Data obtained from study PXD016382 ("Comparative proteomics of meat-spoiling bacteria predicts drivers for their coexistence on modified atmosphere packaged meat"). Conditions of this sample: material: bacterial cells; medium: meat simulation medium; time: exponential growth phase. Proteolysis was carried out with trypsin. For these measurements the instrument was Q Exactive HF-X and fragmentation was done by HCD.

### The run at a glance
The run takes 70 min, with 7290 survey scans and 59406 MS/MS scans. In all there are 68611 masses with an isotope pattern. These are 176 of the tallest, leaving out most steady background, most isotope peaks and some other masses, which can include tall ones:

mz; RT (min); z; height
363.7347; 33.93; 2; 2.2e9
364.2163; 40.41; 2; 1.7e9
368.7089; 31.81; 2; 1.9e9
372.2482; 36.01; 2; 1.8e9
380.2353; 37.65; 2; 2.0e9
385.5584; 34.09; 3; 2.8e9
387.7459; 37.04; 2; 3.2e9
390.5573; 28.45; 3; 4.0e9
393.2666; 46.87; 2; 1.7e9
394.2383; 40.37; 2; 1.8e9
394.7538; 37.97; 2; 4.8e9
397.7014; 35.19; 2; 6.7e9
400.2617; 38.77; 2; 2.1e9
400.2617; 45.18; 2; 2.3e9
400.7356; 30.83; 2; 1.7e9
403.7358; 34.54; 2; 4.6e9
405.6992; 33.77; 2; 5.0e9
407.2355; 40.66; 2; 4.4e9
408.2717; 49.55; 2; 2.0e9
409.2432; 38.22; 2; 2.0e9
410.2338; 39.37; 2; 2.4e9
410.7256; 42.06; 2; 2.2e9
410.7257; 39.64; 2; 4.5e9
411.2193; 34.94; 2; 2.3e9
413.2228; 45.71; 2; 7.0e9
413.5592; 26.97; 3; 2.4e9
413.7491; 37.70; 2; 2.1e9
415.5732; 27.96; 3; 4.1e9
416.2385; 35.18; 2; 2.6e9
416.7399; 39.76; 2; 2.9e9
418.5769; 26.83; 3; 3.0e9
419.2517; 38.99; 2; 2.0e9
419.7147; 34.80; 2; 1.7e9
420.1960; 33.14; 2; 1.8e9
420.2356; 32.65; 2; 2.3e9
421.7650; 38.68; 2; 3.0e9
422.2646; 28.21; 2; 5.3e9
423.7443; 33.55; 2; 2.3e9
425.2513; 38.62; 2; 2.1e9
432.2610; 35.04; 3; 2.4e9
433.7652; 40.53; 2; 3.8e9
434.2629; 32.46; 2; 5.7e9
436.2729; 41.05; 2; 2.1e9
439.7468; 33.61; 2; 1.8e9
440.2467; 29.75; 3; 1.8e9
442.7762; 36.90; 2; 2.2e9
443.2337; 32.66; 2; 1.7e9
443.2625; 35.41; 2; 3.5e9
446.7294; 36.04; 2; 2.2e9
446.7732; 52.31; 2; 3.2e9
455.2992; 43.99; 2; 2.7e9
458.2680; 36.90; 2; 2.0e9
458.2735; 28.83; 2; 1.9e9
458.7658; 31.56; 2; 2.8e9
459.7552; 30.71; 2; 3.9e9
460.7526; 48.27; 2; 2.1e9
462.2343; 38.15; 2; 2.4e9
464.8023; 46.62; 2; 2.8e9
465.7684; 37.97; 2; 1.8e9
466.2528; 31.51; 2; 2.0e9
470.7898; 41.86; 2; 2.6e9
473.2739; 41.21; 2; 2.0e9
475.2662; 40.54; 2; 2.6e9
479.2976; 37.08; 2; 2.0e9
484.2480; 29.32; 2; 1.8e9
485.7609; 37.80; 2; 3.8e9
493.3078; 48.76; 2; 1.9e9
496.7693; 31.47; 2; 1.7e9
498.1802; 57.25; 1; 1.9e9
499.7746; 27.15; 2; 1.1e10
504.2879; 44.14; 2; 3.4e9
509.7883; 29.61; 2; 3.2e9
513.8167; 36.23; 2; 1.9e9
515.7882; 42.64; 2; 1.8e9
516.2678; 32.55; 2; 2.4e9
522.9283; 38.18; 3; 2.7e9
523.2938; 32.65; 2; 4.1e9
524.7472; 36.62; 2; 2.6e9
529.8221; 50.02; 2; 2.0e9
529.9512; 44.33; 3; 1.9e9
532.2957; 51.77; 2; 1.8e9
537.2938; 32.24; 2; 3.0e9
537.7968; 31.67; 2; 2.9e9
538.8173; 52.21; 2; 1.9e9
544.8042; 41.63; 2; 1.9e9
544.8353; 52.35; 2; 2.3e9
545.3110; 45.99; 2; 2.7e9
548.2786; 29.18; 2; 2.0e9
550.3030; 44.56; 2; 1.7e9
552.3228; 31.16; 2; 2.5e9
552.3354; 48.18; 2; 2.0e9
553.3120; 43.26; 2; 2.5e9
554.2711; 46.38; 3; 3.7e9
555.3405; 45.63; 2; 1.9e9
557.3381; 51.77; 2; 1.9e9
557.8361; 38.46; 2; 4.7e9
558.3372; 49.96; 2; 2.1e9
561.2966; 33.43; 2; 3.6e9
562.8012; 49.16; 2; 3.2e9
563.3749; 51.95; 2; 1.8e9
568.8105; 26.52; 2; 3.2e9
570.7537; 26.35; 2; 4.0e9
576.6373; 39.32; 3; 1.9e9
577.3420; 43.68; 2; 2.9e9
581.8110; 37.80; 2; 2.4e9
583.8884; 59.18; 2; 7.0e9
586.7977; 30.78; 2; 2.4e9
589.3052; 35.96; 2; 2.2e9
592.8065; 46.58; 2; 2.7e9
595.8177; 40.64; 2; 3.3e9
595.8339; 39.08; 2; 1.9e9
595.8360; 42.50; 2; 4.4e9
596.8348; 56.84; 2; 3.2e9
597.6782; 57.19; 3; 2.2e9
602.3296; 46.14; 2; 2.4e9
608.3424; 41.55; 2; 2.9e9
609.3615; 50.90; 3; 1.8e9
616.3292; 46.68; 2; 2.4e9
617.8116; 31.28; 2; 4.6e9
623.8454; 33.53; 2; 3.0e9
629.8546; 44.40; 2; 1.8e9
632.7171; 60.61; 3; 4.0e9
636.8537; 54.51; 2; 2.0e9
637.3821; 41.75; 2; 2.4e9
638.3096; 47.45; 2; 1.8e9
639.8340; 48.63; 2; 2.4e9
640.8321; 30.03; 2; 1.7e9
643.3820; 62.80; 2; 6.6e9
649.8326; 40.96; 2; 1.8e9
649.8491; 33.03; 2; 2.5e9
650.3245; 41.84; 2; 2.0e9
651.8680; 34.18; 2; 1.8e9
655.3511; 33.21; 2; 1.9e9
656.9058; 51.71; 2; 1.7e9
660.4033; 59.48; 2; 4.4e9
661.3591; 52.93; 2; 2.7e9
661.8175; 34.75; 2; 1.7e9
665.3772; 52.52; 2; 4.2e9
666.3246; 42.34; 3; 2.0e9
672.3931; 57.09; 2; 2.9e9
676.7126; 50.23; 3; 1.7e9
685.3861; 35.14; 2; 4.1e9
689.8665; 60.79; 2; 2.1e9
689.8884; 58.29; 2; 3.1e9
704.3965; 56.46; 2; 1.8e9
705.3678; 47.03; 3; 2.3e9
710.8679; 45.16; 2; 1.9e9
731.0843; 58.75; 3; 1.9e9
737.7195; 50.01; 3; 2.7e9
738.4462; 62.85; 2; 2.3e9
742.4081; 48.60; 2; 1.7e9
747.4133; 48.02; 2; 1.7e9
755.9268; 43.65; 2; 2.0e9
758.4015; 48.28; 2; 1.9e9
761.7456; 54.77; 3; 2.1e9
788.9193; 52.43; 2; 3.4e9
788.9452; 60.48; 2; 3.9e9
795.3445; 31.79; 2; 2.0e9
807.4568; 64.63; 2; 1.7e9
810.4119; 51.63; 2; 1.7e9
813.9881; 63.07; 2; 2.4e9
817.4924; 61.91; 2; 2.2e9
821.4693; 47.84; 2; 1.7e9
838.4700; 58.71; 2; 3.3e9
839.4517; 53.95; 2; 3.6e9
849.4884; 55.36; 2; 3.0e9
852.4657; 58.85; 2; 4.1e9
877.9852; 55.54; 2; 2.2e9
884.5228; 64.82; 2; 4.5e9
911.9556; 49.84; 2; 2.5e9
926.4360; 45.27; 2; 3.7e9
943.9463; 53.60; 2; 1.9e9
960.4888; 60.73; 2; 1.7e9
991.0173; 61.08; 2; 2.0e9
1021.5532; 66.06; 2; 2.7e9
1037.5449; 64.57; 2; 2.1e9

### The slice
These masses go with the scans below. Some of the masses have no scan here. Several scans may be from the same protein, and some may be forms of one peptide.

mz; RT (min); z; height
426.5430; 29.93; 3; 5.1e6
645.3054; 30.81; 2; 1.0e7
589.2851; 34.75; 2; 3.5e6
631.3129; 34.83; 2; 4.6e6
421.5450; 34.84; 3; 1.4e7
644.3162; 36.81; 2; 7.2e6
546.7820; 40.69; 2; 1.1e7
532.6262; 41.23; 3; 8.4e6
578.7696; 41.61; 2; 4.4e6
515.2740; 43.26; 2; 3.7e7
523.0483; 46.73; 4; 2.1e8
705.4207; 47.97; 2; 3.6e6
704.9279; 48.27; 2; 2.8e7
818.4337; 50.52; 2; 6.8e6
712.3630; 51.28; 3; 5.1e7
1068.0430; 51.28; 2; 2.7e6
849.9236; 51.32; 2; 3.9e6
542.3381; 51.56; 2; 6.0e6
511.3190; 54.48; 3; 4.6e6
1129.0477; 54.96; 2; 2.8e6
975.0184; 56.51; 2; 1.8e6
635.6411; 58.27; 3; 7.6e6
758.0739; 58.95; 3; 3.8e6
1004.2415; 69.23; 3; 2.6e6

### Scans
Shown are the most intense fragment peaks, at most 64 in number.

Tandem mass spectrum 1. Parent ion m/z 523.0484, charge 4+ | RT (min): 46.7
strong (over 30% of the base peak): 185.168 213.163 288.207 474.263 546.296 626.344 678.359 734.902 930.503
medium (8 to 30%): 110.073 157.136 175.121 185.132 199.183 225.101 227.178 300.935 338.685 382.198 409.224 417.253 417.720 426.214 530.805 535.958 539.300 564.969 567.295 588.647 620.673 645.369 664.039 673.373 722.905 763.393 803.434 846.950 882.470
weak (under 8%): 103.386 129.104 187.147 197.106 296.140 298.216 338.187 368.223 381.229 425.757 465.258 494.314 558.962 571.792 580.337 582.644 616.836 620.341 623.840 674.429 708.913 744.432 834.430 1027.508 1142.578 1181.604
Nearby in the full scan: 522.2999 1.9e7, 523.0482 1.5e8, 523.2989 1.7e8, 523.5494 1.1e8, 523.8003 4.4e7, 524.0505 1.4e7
Fragment matches: no ion series assigned
Best candidate: not identified

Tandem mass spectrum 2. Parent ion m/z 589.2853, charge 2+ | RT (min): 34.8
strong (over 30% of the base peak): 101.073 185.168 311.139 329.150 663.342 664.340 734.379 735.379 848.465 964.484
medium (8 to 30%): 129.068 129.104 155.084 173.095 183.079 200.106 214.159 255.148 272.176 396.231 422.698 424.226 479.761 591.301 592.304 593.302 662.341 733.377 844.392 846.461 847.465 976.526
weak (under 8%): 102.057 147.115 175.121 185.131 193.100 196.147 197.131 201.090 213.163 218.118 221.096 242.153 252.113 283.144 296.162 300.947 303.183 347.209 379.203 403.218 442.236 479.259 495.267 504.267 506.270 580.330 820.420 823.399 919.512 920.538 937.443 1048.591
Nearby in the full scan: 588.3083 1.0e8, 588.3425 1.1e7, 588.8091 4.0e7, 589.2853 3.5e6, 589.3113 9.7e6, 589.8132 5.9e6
Fragment matches: imm. Q = 101.073, imm. E = 102.057, y1 = 175.121, a2 = 193.100, b2 = 221.096, y2 = 303.183, y7++ = 422.698, y7 = 844.392
Best candidate: GYLPAEEDQR - high
Protein: 1-deoxy-D-xylulose-5-phosphate synthase (dxs, A0A2X0QWQ0)
Likely also present: EAQIAASTMPR (2+, m/z 587.81): b2 = 201.090, y2 = 272.176, b3 = 329.150, y3 = 403.218, b4 = 442.236, y4 = 504.267, y5 = 591.301, y6 = 662.341, y7 = 733.377, y8 = 846.461

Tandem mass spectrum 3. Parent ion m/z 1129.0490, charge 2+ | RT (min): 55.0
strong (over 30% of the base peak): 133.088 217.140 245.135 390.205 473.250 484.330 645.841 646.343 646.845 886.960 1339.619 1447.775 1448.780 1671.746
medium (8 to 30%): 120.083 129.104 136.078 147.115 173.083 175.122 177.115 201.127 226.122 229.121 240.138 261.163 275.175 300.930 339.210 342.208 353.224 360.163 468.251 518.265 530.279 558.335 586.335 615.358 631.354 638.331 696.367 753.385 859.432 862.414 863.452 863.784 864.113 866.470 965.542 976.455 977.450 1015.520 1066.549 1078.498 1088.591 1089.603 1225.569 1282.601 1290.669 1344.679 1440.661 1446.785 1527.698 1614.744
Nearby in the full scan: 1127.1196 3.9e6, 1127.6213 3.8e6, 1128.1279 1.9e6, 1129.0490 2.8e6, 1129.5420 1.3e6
Fragment matches: imm. F = 120.083, y1-H2O = 129.104, y1 = 147.115, y2-NH3 = 201.127, a2 = 217.140, b2 = 245.135, y3 = 275.175, LDI internal = 342.208, MLD internal = 360.163, y4 = 390.205, b4 = 473.250, y5 = 518.265, b5 = 586.335, y6 = 631.354, y8 = 862.414, y9 = 977.450, y10 = 1078.498, y11 = 1225.569, y12 = 1282.601, y13 = 1339.619, y14 = 1440.661, y15 = 1527.698, y17 = 1671.746
Best candidate: IMLDIGSSTGGFTDC[+57.0215]ALQN[+0.9840]GAK - very high
Protein: Putative 2'-O-ribose RNA methyltransferase (yqxC, A0A1D2JWQ7)

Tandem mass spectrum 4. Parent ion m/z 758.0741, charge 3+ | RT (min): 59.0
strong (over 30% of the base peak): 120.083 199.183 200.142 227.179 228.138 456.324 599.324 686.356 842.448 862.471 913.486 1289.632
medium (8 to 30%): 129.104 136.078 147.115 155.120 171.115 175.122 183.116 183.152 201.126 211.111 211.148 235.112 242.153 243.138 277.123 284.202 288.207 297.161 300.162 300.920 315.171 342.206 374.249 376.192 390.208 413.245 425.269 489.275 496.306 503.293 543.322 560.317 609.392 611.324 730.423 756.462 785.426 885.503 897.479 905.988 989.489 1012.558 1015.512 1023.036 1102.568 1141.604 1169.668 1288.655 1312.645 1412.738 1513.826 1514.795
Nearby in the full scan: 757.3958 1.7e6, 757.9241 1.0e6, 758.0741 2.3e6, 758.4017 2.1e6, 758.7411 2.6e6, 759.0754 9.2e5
Fragment matches: imm. F = 120.083, y1 = 175.122, a2 = 200.142, b2-NH3 = 211.111, b2 = 228.138, y2 = 288.207, b3-H2O = 297.161, b3 = 315.171, IEF internal = 390.208, y3 = 425.269, y4 = 496.306, IEFI internal = 503.293, y5 = 609.392, y6 = 756.462, b8-H2O = 842.448, y16++ = 862.471, y7 = 885.503, y17-NH3++ = 897.479, y17++ = 905.988, y19++ = 1023.036, y10 = 1169.668, y13 = 1412.738
Best candidate: NLSFSPITGGEGNIEFIAHLR - very high
Protein: Putative 2'-O-ribose RNA methyltransferase (yqxC, A0A1D2JWQ7)

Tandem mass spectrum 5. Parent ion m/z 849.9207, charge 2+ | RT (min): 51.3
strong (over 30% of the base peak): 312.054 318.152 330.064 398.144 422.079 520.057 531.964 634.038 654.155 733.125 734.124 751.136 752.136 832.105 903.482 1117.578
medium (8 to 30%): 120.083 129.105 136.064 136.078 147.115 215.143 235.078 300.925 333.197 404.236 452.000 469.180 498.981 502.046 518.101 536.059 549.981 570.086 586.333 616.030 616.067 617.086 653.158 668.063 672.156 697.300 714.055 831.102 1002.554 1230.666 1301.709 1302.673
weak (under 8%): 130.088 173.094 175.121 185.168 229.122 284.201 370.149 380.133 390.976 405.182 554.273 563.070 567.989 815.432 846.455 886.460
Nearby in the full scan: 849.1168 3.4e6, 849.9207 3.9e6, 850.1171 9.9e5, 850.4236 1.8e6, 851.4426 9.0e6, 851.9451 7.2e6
Fragment matches: y1-H2O = 129.105, y1-NH3 = 130.088, imm. Y = 136.078, y1 = 147.115, b2 = 235.078, y2 = 333.197, a3 = 370.149, b3-H2O = 380.133, b3 = 398.144, y3 = 404.236, b4-CH4SO = 405.182, b4 = 469.180, b6 = 697.300, y7 = 846.455, y8-NH3 = 886.460, y8 = 903.482, y9 = 1002.554, y10 = 1117.578, y11 = 1230.666, y12 = 1301.709
Best candidate: M[+15.9949]SYALDVGSNQLAWK - very high
Protein: Putative 2'-O-ribose RNA methyltransferase (yqxC, A0A1D2JWQ7)

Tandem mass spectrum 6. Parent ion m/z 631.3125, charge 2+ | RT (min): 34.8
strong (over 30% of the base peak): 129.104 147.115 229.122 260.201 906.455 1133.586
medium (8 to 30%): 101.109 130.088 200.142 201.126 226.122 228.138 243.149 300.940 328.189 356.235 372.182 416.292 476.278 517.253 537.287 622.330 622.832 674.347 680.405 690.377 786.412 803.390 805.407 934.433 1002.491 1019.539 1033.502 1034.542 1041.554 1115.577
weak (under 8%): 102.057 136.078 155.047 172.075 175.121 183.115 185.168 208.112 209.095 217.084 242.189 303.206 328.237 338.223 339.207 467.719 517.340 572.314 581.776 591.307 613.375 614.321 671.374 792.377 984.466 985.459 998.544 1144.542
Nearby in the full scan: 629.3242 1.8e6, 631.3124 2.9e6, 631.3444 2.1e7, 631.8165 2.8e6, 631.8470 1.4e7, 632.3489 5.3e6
Fragment matches: imm. E = 102.057, y1 = 175.121, a2 = 201.126, b2 = 229.122, b3 = 328.189, y7++ = 467.719, y8++ = 517.253, y4 = 537.287, y9++ = 581.776, y5 = 674.347, y6 = 803.390, y7 = 934.433, y8 = 1033.502, y9-H2O = 1144.542
Best candidate: VEVMEHTNFR - very high
Protein: Putative 2'-O-ribose RNA methyltransferase (yqxC, A0A1D2JWQ7)
Likely also present: KNITDVDSEIK (2+, m/z 631.34): y1 = 147.115, b2 = 243.149, y2 = 260.201, b3 = 356.235, y4 = 476.278, b5 = 572.314, y5 = 591.307, y6 = 690.377, b7 = 786.412, y7 = 805.407, y8 = 906.455, b9 = 1002.491, y9 = 1019.539, b10 = 1115.577, y10 = 1133.586

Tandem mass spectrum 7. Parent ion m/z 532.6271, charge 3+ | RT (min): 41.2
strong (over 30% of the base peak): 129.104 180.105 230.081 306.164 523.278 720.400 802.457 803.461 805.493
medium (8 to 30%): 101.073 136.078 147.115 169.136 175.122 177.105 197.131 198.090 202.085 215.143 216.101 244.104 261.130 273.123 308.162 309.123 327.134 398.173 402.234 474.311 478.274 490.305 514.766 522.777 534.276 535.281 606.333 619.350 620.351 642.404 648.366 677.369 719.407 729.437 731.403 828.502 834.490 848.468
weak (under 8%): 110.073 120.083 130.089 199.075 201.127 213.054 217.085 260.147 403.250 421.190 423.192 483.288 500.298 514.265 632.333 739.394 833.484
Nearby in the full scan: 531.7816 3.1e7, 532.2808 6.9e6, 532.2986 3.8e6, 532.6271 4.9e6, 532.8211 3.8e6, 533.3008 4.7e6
Fragment matches: imm. H = 110.073, y1 = 175.122, a2 = 215.143, y4 = 474.311, y9++ = 483.288, y6 = 642.404, y13++ = 677.369, y7 = 729.437, y8 = 828.502
Best candidate: ELSEATHVSPASIVR - high
Protein: Putative HTH-type transcriptional regulator (BTBSAS_160007, A0A2X0Q182)
Likely also present: DNLTETLTR (2+, m/z 531.78): b2 = 230.081, y4 = 490.305, y5 = 619.350, y6 = 720.400, y7 = 833.484

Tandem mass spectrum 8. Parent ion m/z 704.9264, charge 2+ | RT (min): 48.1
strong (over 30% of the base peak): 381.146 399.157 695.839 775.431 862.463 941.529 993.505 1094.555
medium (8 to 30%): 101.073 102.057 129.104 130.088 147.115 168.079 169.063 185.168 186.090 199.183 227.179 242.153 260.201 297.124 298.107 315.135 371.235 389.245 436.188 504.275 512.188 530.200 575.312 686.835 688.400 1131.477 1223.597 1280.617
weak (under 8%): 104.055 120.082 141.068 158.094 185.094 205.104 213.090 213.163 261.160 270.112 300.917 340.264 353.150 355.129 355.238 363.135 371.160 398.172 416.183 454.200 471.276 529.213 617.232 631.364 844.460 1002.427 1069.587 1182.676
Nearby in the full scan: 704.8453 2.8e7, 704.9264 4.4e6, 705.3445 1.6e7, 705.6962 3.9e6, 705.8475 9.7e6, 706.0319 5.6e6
Fragment matches: imm. Q = 101.073, y1-NH3 = 158.094, a2 = 199.183, b2 = 227.179, b3 = 340.264, y4-H2O = 471.276, y6 = 631.364, y9 = 941.529, y10 = 1069.587, y11 = 1182.676
Best candidate: LILQPNVAANSIR - high
Protein: tRNA (Adenine(22)-N(1))-methyltransferase (trmK, A0A1D2KNF6)
Likely also present: QGETMSSLADELK (2+, m/z 704.85): y1 = 147.115, b2 = 186.090, y2 = 260.201, b3 = 315.135, y3 = 389.245, b4 = 416.183, y4 = 504.275, y5 = 575.312, y6 = 688.400, y7 = 775.431, y8 = 862.463, y9 = 993.505, y10 = 1094.555, y11 = 1223.597, y12 = 1280.617

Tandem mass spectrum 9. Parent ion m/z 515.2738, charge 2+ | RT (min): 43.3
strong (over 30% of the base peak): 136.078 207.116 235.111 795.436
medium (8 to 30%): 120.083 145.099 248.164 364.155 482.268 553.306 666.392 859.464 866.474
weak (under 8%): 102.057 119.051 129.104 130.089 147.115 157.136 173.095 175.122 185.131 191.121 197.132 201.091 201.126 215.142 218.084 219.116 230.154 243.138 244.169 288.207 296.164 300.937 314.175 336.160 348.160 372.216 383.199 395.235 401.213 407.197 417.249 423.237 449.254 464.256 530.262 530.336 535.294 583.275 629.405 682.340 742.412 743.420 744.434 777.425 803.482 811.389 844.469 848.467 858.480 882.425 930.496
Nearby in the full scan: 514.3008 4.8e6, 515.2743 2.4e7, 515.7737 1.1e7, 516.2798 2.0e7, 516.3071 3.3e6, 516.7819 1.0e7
Fragment matches: imm. E = 102.057, imm. F = 120.083, y1-H2O = 129.104, y1-NH3 = 130.089, imm. Y = 136.078, y1 = 147.115, LA-CO internal = 157.136, LA internal = 185.131, AE internal = 201.091, a2 = 207.116, EL-CO internal = 215.142, y2-H2O = 230.154, b2 = 235.111, EL internal = 243.138, y2 = 248.164, AEL-H2O internal = 296.164, AEL internal = 314.175, a3 = 336.160, b3 = 364.155, y3 = 395.235, ASFT internal = 407.197, y4-H2O = 464.256, y4 = 482.268, y5-H2O = 535.294, y5 = 553.306, y6 = 666.392, y7-H2O = 777.425, y7 = 795.436, y8-H2O = 848.467, y8 = 866.474
Best candidate: YAELASFTK - very high
Protein: Putative 2'-O-ribose RNA methyltransferase (yqxC, A0A1D2JWQ7)
Likely also present: TANDVLEIR (2+, m/z 515.79): b2 = 173.095, y1 = 175.122, y2 = 288.207, y3 = 417.249, y4 = 530.336, y5 = 629.405, y6 = 744.434, y7 = 858.480

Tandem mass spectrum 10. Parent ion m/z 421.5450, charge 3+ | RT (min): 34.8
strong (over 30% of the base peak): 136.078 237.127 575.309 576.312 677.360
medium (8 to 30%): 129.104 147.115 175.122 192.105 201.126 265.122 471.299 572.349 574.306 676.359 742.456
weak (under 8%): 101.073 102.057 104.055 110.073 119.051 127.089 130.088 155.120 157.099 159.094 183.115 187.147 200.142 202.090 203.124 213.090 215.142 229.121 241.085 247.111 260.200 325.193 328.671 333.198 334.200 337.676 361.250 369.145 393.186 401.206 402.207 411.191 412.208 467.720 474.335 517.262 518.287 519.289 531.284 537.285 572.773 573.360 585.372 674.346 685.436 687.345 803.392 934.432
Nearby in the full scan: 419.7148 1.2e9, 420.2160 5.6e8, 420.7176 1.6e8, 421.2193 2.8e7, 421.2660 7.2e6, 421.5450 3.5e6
Fragment matches: imm. E = 102.057, imm. M = 104.055, imm. H = 110.073, y1 = 175.122, a2 = 201.126, b2 = 229.121, y5-H2O++ = 328.671, y5++ = 337.676, y7++ = 467.720, y4 = 537.285, y9-H2O++ = 572.773, y5 = 674.346, y6 = 803.392, y7 = 934.432
Best candidate: VEVMEHTNFR as its M+1 isotope - high
Protein: Putative 2'-O-ribose RNA methyltransferase (yqxC, A0A1D2JWQ7)

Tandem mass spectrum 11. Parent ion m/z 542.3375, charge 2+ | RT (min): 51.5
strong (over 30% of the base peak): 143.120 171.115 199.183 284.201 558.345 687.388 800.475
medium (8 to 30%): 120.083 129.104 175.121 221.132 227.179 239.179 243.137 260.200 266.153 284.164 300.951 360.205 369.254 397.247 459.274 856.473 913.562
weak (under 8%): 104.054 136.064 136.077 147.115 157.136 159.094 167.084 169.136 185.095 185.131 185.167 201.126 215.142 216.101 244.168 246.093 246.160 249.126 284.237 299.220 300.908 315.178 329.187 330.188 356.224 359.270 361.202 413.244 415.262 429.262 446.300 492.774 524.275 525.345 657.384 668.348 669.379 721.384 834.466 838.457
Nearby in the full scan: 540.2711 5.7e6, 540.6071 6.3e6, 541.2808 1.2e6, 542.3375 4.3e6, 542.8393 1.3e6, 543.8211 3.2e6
Fragment matches: a2 = 143.120, b2 = 171.115, y1 = 175.121, IL-CO internal = 199.183, IE-CO internal = 215.142, IL internal = 227.179, IE internal = 243.137, y2 = 246.160, b3 = 284.201, LIE internal = 356.224, y3 = 360.205, y4 = 459.274, y5 = 558.345, y6-H2O = 669.379, y6 = 687.388, y7 = 800.475, y8 = 913.562
Best candidate: GILIEVVNAR - very high
Protein: 1-deoxy-D-xylulose-5-phosphate synthase (dxs, A0A2X0QWQ0)

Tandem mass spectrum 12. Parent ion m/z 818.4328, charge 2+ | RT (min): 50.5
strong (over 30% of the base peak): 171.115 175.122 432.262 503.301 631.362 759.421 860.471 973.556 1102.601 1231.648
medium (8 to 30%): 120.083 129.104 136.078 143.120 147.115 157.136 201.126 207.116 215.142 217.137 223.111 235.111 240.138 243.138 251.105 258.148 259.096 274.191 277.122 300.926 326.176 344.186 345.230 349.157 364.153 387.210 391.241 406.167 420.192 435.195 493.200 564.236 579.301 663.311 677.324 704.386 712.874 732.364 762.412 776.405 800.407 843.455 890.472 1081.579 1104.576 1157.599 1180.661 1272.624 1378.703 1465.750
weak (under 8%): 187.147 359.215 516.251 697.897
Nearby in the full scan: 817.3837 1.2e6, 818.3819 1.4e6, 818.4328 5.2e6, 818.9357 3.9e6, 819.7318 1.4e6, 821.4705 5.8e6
Fragment matches: imm. F = 120.083, a2 = 143.120, b2 = 171.115, y1 = 175.122, LT-CO internal = 187.147, SF-CO internal = 207.116, LT internal = 215.142, SF internal = 235.111, b3-H2O = 240.138, EL internal = 243.138, b3 = 258.148, EE internal = 259.096, y2 = 274.191, FE internal = 277.122, ELT-H2O internal = 326.176, ELT internal = 344.186, y3 = 345.230, SFE internal = 364.153, b4-H2O = 387.210, FEE internal = 406.167, y4 = 432.262, ASFE internal = 435.195, SFEE internal = 493.200, y5 = 503.301, b5-H2O = 516.251, y6 = 631.362, b6 = 663.311, y7 = 759.421, y8 = 860.471, y9 = 973.556, y10 = 1102.601, y11 = 1231.648, y13 = 1465.750
Best candidate: VASFEELTQQASAVR - very high
Protein: 1-deoxy-D-xylulose-5-phosphate synthase (dxs, A0A2X0QWQ0)

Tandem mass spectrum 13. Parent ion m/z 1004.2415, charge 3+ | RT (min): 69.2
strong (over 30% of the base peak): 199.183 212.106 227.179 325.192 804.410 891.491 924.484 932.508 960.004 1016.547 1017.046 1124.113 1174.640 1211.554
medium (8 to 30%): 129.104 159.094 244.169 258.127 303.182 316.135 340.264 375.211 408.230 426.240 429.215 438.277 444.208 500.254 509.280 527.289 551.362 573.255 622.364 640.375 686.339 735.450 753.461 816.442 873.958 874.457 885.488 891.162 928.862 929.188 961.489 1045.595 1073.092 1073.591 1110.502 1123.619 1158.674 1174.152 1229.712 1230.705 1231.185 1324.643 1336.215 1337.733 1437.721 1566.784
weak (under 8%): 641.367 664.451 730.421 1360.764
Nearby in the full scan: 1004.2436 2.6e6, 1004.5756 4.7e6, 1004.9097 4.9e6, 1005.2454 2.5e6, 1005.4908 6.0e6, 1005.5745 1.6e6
Fragment matches: a2 = 199.183, b2 = 227.179, y3 = 303.182, LPN internal = 325.192, b3 = 340.264, PNLT internal = 426.240, ILPN internal = 438.277, PNLTT internal = 527.289, b5 = 551.362, PNLTTI internal = 640.375, b6 = 664.451, y13++ = 730.421, y7 = 804.410, y15++ = 816.442, y16++ = 873.958, y16++ isotope = 874.457, y17++ = 924.484, y8 = 932.508, y18++ = 960.004, y19++ = 1016.547, y19++ isotope = 1017.046, y9 = 1045.595, y20++ = 1073.092, y20++ isotope = 1073.591, y21++ = 1123.619, y21++ isotope = 1124.113, y10 = 1158.674, y22++ = 1174.152, y11 = 1229.712, y11 isotope = 1230.705, y25++ = 1336.215, y12 = 1360.764
Best candidate: LILPNLTTILATN[+0.9840]GDVMALIKPQFEAGR - very high
Protein: Putative 2'-O-ribose RNA methyltransferase (yqxC, A0A1D2JWQ7)

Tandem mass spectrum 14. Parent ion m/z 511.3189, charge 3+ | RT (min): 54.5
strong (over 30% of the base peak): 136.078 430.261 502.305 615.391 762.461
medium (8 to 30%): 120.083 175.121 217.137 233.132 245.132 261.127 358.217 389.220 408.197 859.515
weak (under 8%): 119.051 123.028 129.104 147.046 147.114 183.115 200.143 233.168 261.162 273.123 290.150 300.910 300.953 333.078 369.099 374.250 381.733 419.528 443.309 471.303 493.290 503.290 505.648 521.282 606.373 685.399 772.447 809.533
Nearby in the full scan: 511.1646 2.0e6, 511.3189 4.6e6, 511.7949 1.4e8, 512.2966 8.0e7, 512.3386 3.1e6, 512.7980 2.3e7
Fragment matches: y1-H2O = 129.104, y1 = 147.114, a2 = 200.143, y7 = 809.533
Best candidate: QVEGPVILHVLTVK - low
Protein: 1-deoxy-D-xylulose-5-phosphate synthase (dxs, A0A2X0QWQ0), if the peptide is right

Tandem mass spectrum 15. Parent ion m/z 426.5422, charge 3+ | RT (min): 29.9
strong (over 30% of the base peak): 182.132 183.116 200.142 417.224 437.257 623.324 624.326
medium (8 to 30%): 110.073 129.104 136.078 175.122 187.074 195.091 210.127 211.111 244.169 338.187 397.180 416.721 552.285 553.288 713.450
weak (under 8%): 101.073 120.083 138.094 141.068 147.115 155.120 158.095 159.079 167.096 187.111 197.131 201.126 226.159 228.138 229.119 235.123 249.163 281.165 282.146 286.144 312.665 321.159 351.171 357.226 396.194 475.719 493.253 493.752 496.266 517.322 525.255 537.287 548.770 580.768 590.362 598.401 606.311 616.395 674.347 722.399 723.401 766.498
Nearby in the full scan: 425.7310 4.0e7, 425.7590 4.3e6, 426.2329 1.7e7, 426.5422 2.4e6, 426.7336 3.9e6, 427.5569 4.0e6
Against scan 6, the neutral mass is about 15.99 Da heavier. Shared peaks include that scan's b2, y1, y4 and y5. Moved by the same mass, divided by the ion's charge: that scan's y7++ to 475.719, y8++ to 525.255.
Fragment matches: imm. H = 110.073, imm. F = 120.083, y1-NH3 = 158.095, y1 = 175.122, a2 = 201.126, b2-H2O = 211.111, b2 = 229.119, y7++ = 475.719, y8-CH4SO++ = 493.253, y8++ = 525.255, y4 = 537.287, y9-H2O++ = 580.768, y5 = 674.347
Best candidate: VEVM[+15.9949]EHTNFR - high
Protein: Putative 2'-O-ribose RNA methyltransferase (yqxC, A0A1D2JWQ7)

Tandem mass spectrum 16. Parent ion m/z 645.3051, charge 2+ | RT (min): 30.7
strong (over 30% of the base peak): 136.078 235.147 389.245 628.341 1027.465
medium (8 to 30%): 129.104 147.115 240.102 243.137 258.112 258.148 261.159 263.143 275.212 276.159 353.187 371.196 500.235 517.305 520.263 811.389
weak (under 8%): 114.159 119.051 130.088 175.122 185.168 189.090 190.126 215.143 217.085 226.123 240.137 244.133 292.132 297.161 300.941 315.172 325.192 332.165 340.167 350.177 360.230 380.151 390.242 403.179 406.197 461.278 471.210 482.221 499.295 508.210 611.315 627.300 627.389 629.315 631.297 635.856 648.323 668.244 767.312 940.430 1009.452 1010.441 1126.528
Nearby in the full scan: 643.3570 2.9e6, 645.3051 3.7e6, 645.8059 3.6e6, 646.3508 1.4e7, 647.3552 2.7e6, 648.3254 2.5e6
Fragment matches: y1-H2O = 129.104, y1-NH3 = 130.088, imm. Y = 136.078, y1 = 147.115, SE-CO internal = 189.090, SE internal = 217.085, a2 = 235.147, y2-NH3 = 244.133, y2 = 261.159, b2 = 263.143, YQ internal = 292.132, b3-H2O = 332.165, b3 = 350.177, y3 = 360.230, SEY internal = 380.151, y6++ = 406.197, SEYQ internal = 508.210, y4 = 520.263, y5-NH3 = 631.297, y5 = 648.323, y6 = 811.389, y7 = 940.430, y8-H2O = 1009.452, y8-NH3 = 1010.441, y8 = 1027.465, y9 = 1126.528
Best candidate: YVSEYQC[+57.0215]VNK - very high
Protein: Beta-glucoside operon antiterminator (BTBSAS_170015, A0A1D2KEJ8)

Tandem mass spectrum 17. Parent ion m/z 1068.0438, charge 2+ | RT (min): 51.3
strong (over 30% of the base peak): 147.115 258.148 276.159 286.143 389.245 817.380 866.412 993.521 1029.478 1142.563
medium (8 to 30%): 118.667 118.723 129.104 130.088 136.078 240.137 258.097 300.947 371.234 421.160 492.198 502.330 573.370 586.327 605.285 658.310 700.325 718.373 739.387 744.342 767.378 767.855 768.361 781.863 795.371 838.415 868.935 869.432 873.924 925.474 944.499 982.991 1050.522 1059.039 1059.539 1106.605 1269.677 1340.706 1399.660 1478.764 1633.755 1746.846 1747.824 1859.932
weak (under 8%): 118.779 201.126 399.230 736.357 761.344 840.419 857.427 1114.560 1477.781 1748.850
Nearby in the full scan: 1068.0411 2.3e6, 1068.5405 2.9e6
Fragment matches: y1-H2O = 129.104, y1-NH3 = 130.088, imm. Y = 136.078, y1 = 147.115, a3 = 258.148, y2 = 276.159, b3 = 286.143, y3-H2O = 371.234, y3 = 389.245, b4 = 399.230, PC[+57.0215]Y internal = 421.160, PC[+57.0215]YA internal = 492.198, y4 = 502.330, y5 = 573.370, PC[+57.0215]YAI internal = 605.285, b7 = 658.310, b13++ = 700.325, PC[+57.0215]YAII internal = 718.373, y12++ = 739.387, a8 = 767.378, b14++ = 781.863, b8 = 795.371, b15++ = 817.380, a9 = 838.415, y14++ = 840.419, b9 = 866.412, y15++ = 868.935, y15++ isotope = 869.432, b16++ = 873.924, y16++ = 925.474, y17++ = 982.991, y8 = 993.521, b10 = 1029.478, precursor-H2O++ = 1059.039, precursor-NH3++ = 1059.539, y9 = 1106.605, b11 = 1142.563, y10 = 1269.677, y11 = 1340.706, b13 = 1399.660, y12 = 1477.781, b15 = 1633.755, b16 = 1746.846, b17 = 1859.932
Best candidate: VADIGSDHAYLPC[+57.0215]YAIIEK - very high
Protein: tRNA (Adenine(22)-N(1))-methyltransferase (trmK, A0A1D2KNF6)

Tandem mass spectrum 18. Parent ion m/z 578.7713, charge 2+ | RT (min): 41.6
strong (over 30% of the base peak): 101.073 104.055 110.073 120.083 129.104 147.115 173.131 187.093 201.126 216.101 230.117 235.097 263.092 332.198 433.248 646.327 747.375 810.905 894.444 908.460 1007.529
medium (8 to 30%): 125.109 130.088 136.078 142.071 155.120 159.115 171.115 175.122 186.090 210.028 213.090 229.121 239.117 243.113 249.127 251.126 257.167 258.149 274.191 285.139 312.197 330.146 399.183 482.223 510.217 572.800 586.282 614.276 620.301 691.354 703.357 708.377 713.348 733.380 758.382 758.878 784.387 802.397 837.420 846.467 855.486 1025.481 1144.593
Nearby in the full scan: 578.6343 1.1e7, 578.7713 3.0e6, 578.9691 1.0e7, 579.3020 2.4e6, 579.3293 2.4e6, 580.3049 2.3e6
Fragment matches: imm. M = 104.055, imm. F = 120.083, y1 = 175.122, a2 = 235.097, y2-NH3 = 257.167, b2 = 263.092, y2 = 274.191, y5 = 646.327, y6 = 747.375, y7 = 894.444, y8 = 1025.481
Best candidate: MMFTNEEVR - very high
Protein: Putative HTH-type transcriptional regulator (BTBSAS_160007, A0A2X0Q182)

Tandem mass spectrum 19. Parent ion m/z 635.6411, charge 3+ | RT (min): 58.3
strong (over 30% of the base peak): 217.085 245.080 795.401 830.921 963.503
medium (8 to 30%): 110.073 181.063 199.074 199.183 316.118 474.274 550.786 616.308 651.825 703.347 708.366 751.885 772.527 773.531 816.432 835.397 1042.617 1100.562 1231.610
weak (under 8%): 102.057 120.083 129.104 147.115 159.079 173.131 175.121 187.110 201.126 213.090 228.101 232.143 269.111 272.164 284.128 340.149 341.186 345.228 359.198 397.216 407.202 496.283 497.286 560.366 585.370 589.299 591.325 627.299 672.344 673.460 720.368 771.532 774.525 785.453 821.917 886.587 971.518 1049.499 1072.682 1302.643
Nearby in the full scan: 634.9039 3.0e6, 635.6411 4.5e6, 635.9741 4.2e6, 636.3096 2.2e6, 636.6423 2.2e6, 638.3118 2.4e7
Fragment matches: imm. E = 102.057, imm. H = 110.073, imm. F = 120.083, AS internal = 159.079, SI-CO internal = 173.131, y1 = 175.121, SI internal = 201.126, a2 = 217.085, y2 = 232.143, b2 = 245.080, MH internal = 269.111, SIA internal = 272.164, b3 = 316.118, AMH internal = 340.149, y3 = 345.228, ASSI internal = 359.198, y4 = 474.274, y9++ = 550.786, y5 = 589.299, y10++ = 616.308, y11++ = 651.825, y6 = 703.347, y12++ = 708.366, y13++ = 751.885, y14++ = 795.401, y7 = 816.432, y15-H2O++ = 821.917, y15++ = 830.921, y8 = 963.503, y9 = 1100.562, y10 = 1231.610, y11 = 1302.643
Best candidate: DEASSIAMHFINDEIGR - very high
Protein: Beta-glucoside operon antiterminator (BTBSAS_170015, A0A1D2KEJ8)
Likely also present: DKLVESIADVDEAIMEK (3+, m/z 635.67): y1 = 147.115, y3 = 407.202, y5 = 591.325, y6 = 720.368, b7 = 785.453, y7 = 835.397, b9 = 971.518, y9 = 1049.499

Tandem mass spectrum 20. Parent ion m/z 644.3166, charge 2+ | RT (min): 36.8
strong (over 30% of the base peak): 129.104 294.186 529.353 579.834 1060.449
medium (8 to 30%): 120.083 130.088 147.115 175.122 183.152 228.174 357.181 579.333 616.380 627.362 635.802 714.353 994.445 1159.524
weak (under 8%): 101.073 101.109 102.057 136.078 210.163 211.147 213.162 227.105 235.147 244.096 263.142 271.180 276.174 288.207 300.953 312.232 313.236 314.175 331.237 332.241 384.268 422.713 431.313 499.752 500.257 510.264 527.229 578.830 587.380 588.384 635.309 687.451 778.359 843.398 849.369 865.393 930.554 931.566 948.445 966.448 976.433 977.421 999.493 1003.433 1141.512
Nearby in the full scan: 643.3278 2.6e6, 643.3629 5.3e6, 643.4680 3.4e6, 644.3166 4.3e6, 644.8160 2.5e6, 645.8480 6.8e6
Fragment matches: a1 = 101.109, imm. E = 102.057, imm. F = 120.083, y1-H2O = 129.104, y1-NH3 = 130.088, y1 = 147.115, b2-H2O = 210.163, b2-NH3 = 211.147, b2 = 228.174, y2-H2O = 276.174, y2 = 294.186, y4 = 510.264, precursor-H2O++ = 635.309, precursor-NH3++ = 635.802, y6 = 714.353, b7 = 778.359, y7 = 843.398, b8 = 865.393, a9 = 966.448, b9-H2O = 976.433, b9-NH3 = 977.421, b9 = 994.445, y8 = 1003.433, y9 = 1060.449, b10 = 1141.512, y10 = 1159.524
Best candidate: KVGC[+57.0215]EGFSEFK - very high
Protein: Putative HTH-type transcriptional regulator (BTBSAS_160007, A0A2X0Q182)

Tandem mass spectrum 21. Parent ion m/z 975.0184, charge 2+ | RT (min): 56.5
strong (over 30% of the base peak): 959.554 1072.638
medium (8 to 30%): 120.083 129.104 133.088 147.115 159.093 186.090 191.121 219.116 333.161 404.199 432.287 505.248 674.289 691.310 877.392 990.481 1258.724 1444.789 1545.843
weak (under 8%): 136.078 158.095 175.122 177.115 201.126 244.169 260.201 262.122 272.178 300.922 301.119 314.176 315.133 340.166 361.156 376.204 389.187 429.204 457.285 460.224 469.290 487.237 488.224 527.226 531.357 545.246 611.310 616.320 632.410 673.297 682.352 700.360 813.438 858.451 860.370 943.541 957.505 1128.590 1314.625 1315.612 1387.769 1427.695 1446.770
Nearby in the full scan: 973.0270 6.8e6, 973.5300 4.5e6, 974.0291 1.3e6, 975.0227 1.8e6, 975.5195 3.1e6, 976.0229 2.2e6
Fragment matches: imm. F = 120.083, y1-H2O = 129.104, y1 = 147.115, NA-CO internal = 158.095, imm. W = 159.093, NA internal = 186.090, a2 = 191.121, TV internal = 201.126, b2 = 219.116, y2 = 260.201, FN internal = 262.122, b3 = 333.161, a4 = 376.204, b4 = 404.199, PTET internal = 429.204, y4 = 432.287, b5-H2O = 487.237, b5-NH3 = 488.224, b5 = 505.248, y5 = 531.357, b6-NH3 = 545.246, y6 = 632.410, b7-H2O = 673.297, b7-NH3 = 674.289, b7 = 691.310, b8-NH3 = 860.370, b8 = 877.392, y9 = 959.554, b9 = 990.481, y10 = 1072.638, y11 = 1258.724, y12 = 1387.769, y13 = 1444.789, y14 = 1545.843
Best candidate: AFNATGEWLPTETVTAIK - very high
Protein: Isocitrate dehydrogenase [NADP] (icd, A0A1D2KYG9)

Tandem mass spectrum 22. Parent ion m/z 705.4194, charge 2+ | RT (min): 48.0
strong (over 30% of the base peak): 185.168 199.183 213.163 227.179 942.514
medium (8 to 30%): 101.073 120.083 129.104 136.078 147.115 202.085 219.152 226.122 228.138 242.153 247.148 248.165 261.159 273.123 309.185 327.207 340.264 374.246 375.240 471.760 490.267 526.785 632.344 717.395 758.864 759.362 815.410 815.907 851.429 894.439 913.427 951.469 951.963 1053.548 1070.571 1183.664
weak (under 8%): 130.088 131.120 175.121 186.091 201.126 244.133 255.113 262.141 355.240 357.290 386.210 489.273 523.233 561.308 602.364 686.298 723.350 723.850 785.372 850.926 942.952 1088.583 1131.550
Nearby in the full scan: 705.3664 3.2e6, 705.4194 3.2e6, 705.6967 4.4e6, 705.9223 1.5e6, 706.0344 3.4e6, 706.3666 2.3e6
Against scan 8, the neutral mass is about 0.99 Da heavier. Recurring here: that scan's b2 and b3. Moved by the same mass: that scan's y6 to 632.344, y9 to 942.514, y10 to 1070.571, y11 to 1183.664.
Fragment matches: imm. Q = 101.073, y1 = 175.121, a2 = 199.183, b2 = 227.179, VAA internal = 242.153, b3 = 340.264, ILQ internal = 355.240, y3 = 375.240, y9++ = 471.760, y4 = 490.267, y10-H2O++ = 526.785, y5 = 561.308, y6 = 632.344, y9 = 942.514, y10-NH3 = 1053.548, y10 = 1070.571, y11 = 1183.664
Best candidate: LILQPNVAAN[+0.9840]SIR - very high
Protein: tRNA (Adenine(22)-N(1))-methyltransferase (trmK, A0A1D2KNF6)

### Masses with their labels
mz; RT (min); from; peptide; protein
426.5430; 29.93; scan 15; VEVM[+15.9949]EHTNFR; yqxC
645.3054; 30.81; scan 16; YVSEYQC[+57.0215]VNK; Beta-glucoside operon antiterminator (A0A1D2KEJ8)
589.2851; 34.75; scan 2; GYLPAEEDQR; dxs
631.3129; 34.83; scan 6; VEVMEHTNFR; yqxC
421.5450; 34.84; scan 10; VEVMEHTNFR as its M+1 isotope; yqxC
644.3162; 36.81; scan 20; KVGC[+57.0215]EGFSEFK; Putative HTH-type transcriptional regulator (A0A2X0Q182)
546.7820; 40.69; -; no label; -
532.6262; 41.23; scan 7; ELSEATHVSPASIVR; Putative HTH-type transcriptional regulator (A0A2X0Q182)
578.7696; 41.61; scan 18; MMFTNEEVR; Putative HTH-type transcriptional regulator (A0A2X0Q182)
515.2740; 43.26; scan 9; YAELASFTK; yqxC
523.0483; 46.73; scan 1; no label; -
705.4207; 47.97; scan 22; LILQPNVAAN[+0.9840]SIR; trmK
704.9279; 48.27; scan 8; LILQPNVAANSIR; trmK
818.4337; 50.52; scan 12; VASFEELTQQASAVR; dxs
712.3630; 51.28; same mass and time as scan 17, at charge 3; VADIGSDHAYLPC[+57.0215]YAIIEK; trmK
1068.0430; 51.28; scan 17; VADIGSDHAYLPC[+57.0215]YAIIEK; trmK
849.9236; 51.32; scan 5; M[+15.9949]SYALDVGSNQLAWK; yqxC
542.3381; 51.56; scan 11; GILIEVVNAR; dxs
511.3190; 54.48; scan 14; QVEGPVILHVLTVK (uncertain); dxs, if the peptide is right
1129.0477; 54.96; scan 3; IMLDIGSSTGGFTDC[+57.0215]ALQN[+0.9840]GAK; yqxC
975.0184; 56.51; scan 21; AFNATGEWLPTETVTAIK; icd
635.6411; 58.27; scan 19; DEASSIAMHFINDEIGR; Beta-glucoside operon antiterminator (A0A1D2KEJ8)
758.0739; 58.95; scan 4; NLSFSPITGGEGNIEFIAHLR; yqxC
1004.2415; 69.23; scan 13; LILPNLTTILATN[+0.9840]GDVMALIKPQFEAGR; yqxC

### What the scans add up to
- Scans 2, 11 and 12: 3 peptides of 1-deoxy-D-xylulose-5-phosphate synthase (dxs, A0A2X0QWQ0). These scans cover residues 15-29, 255-264 and 497-506 of its 595 residues. Scan 14 may belong here too.
- Scans 3, 4, 5, 6, 9, 10, 13 and 15: 6 peptides of Putative 2'-O-ribose RNA methyltransferase (yqxC, A0A1D2JWQ7). These scans cover residues 84-120, 127-145, 162-189 and 224-244 of its 274 residues.
- Scans 7, 18 and 20: 3 peptides of Putative HTH-type transcriptional regulator (BTBSAS_160007, A0A2X0Q182). These scans cover residues 1-9, 36-50 and 54-64 of its 244 residues.
- Scans 8, 17 and 22: 2 peptides of tRNA (Adenine(22)-N(1))-methyltransferase (trmK, A0A1D2KNF6). These scans cover residues 23-41 and 119-131 of its 233 residues.
- Scans 16 and 19: 2 peptides of Beta-glucoside operon antiterminator (BTBSAS_170015, A0A1D2KEJ8). These scans cover residues 147-163 and 233-242 of its 272 residues.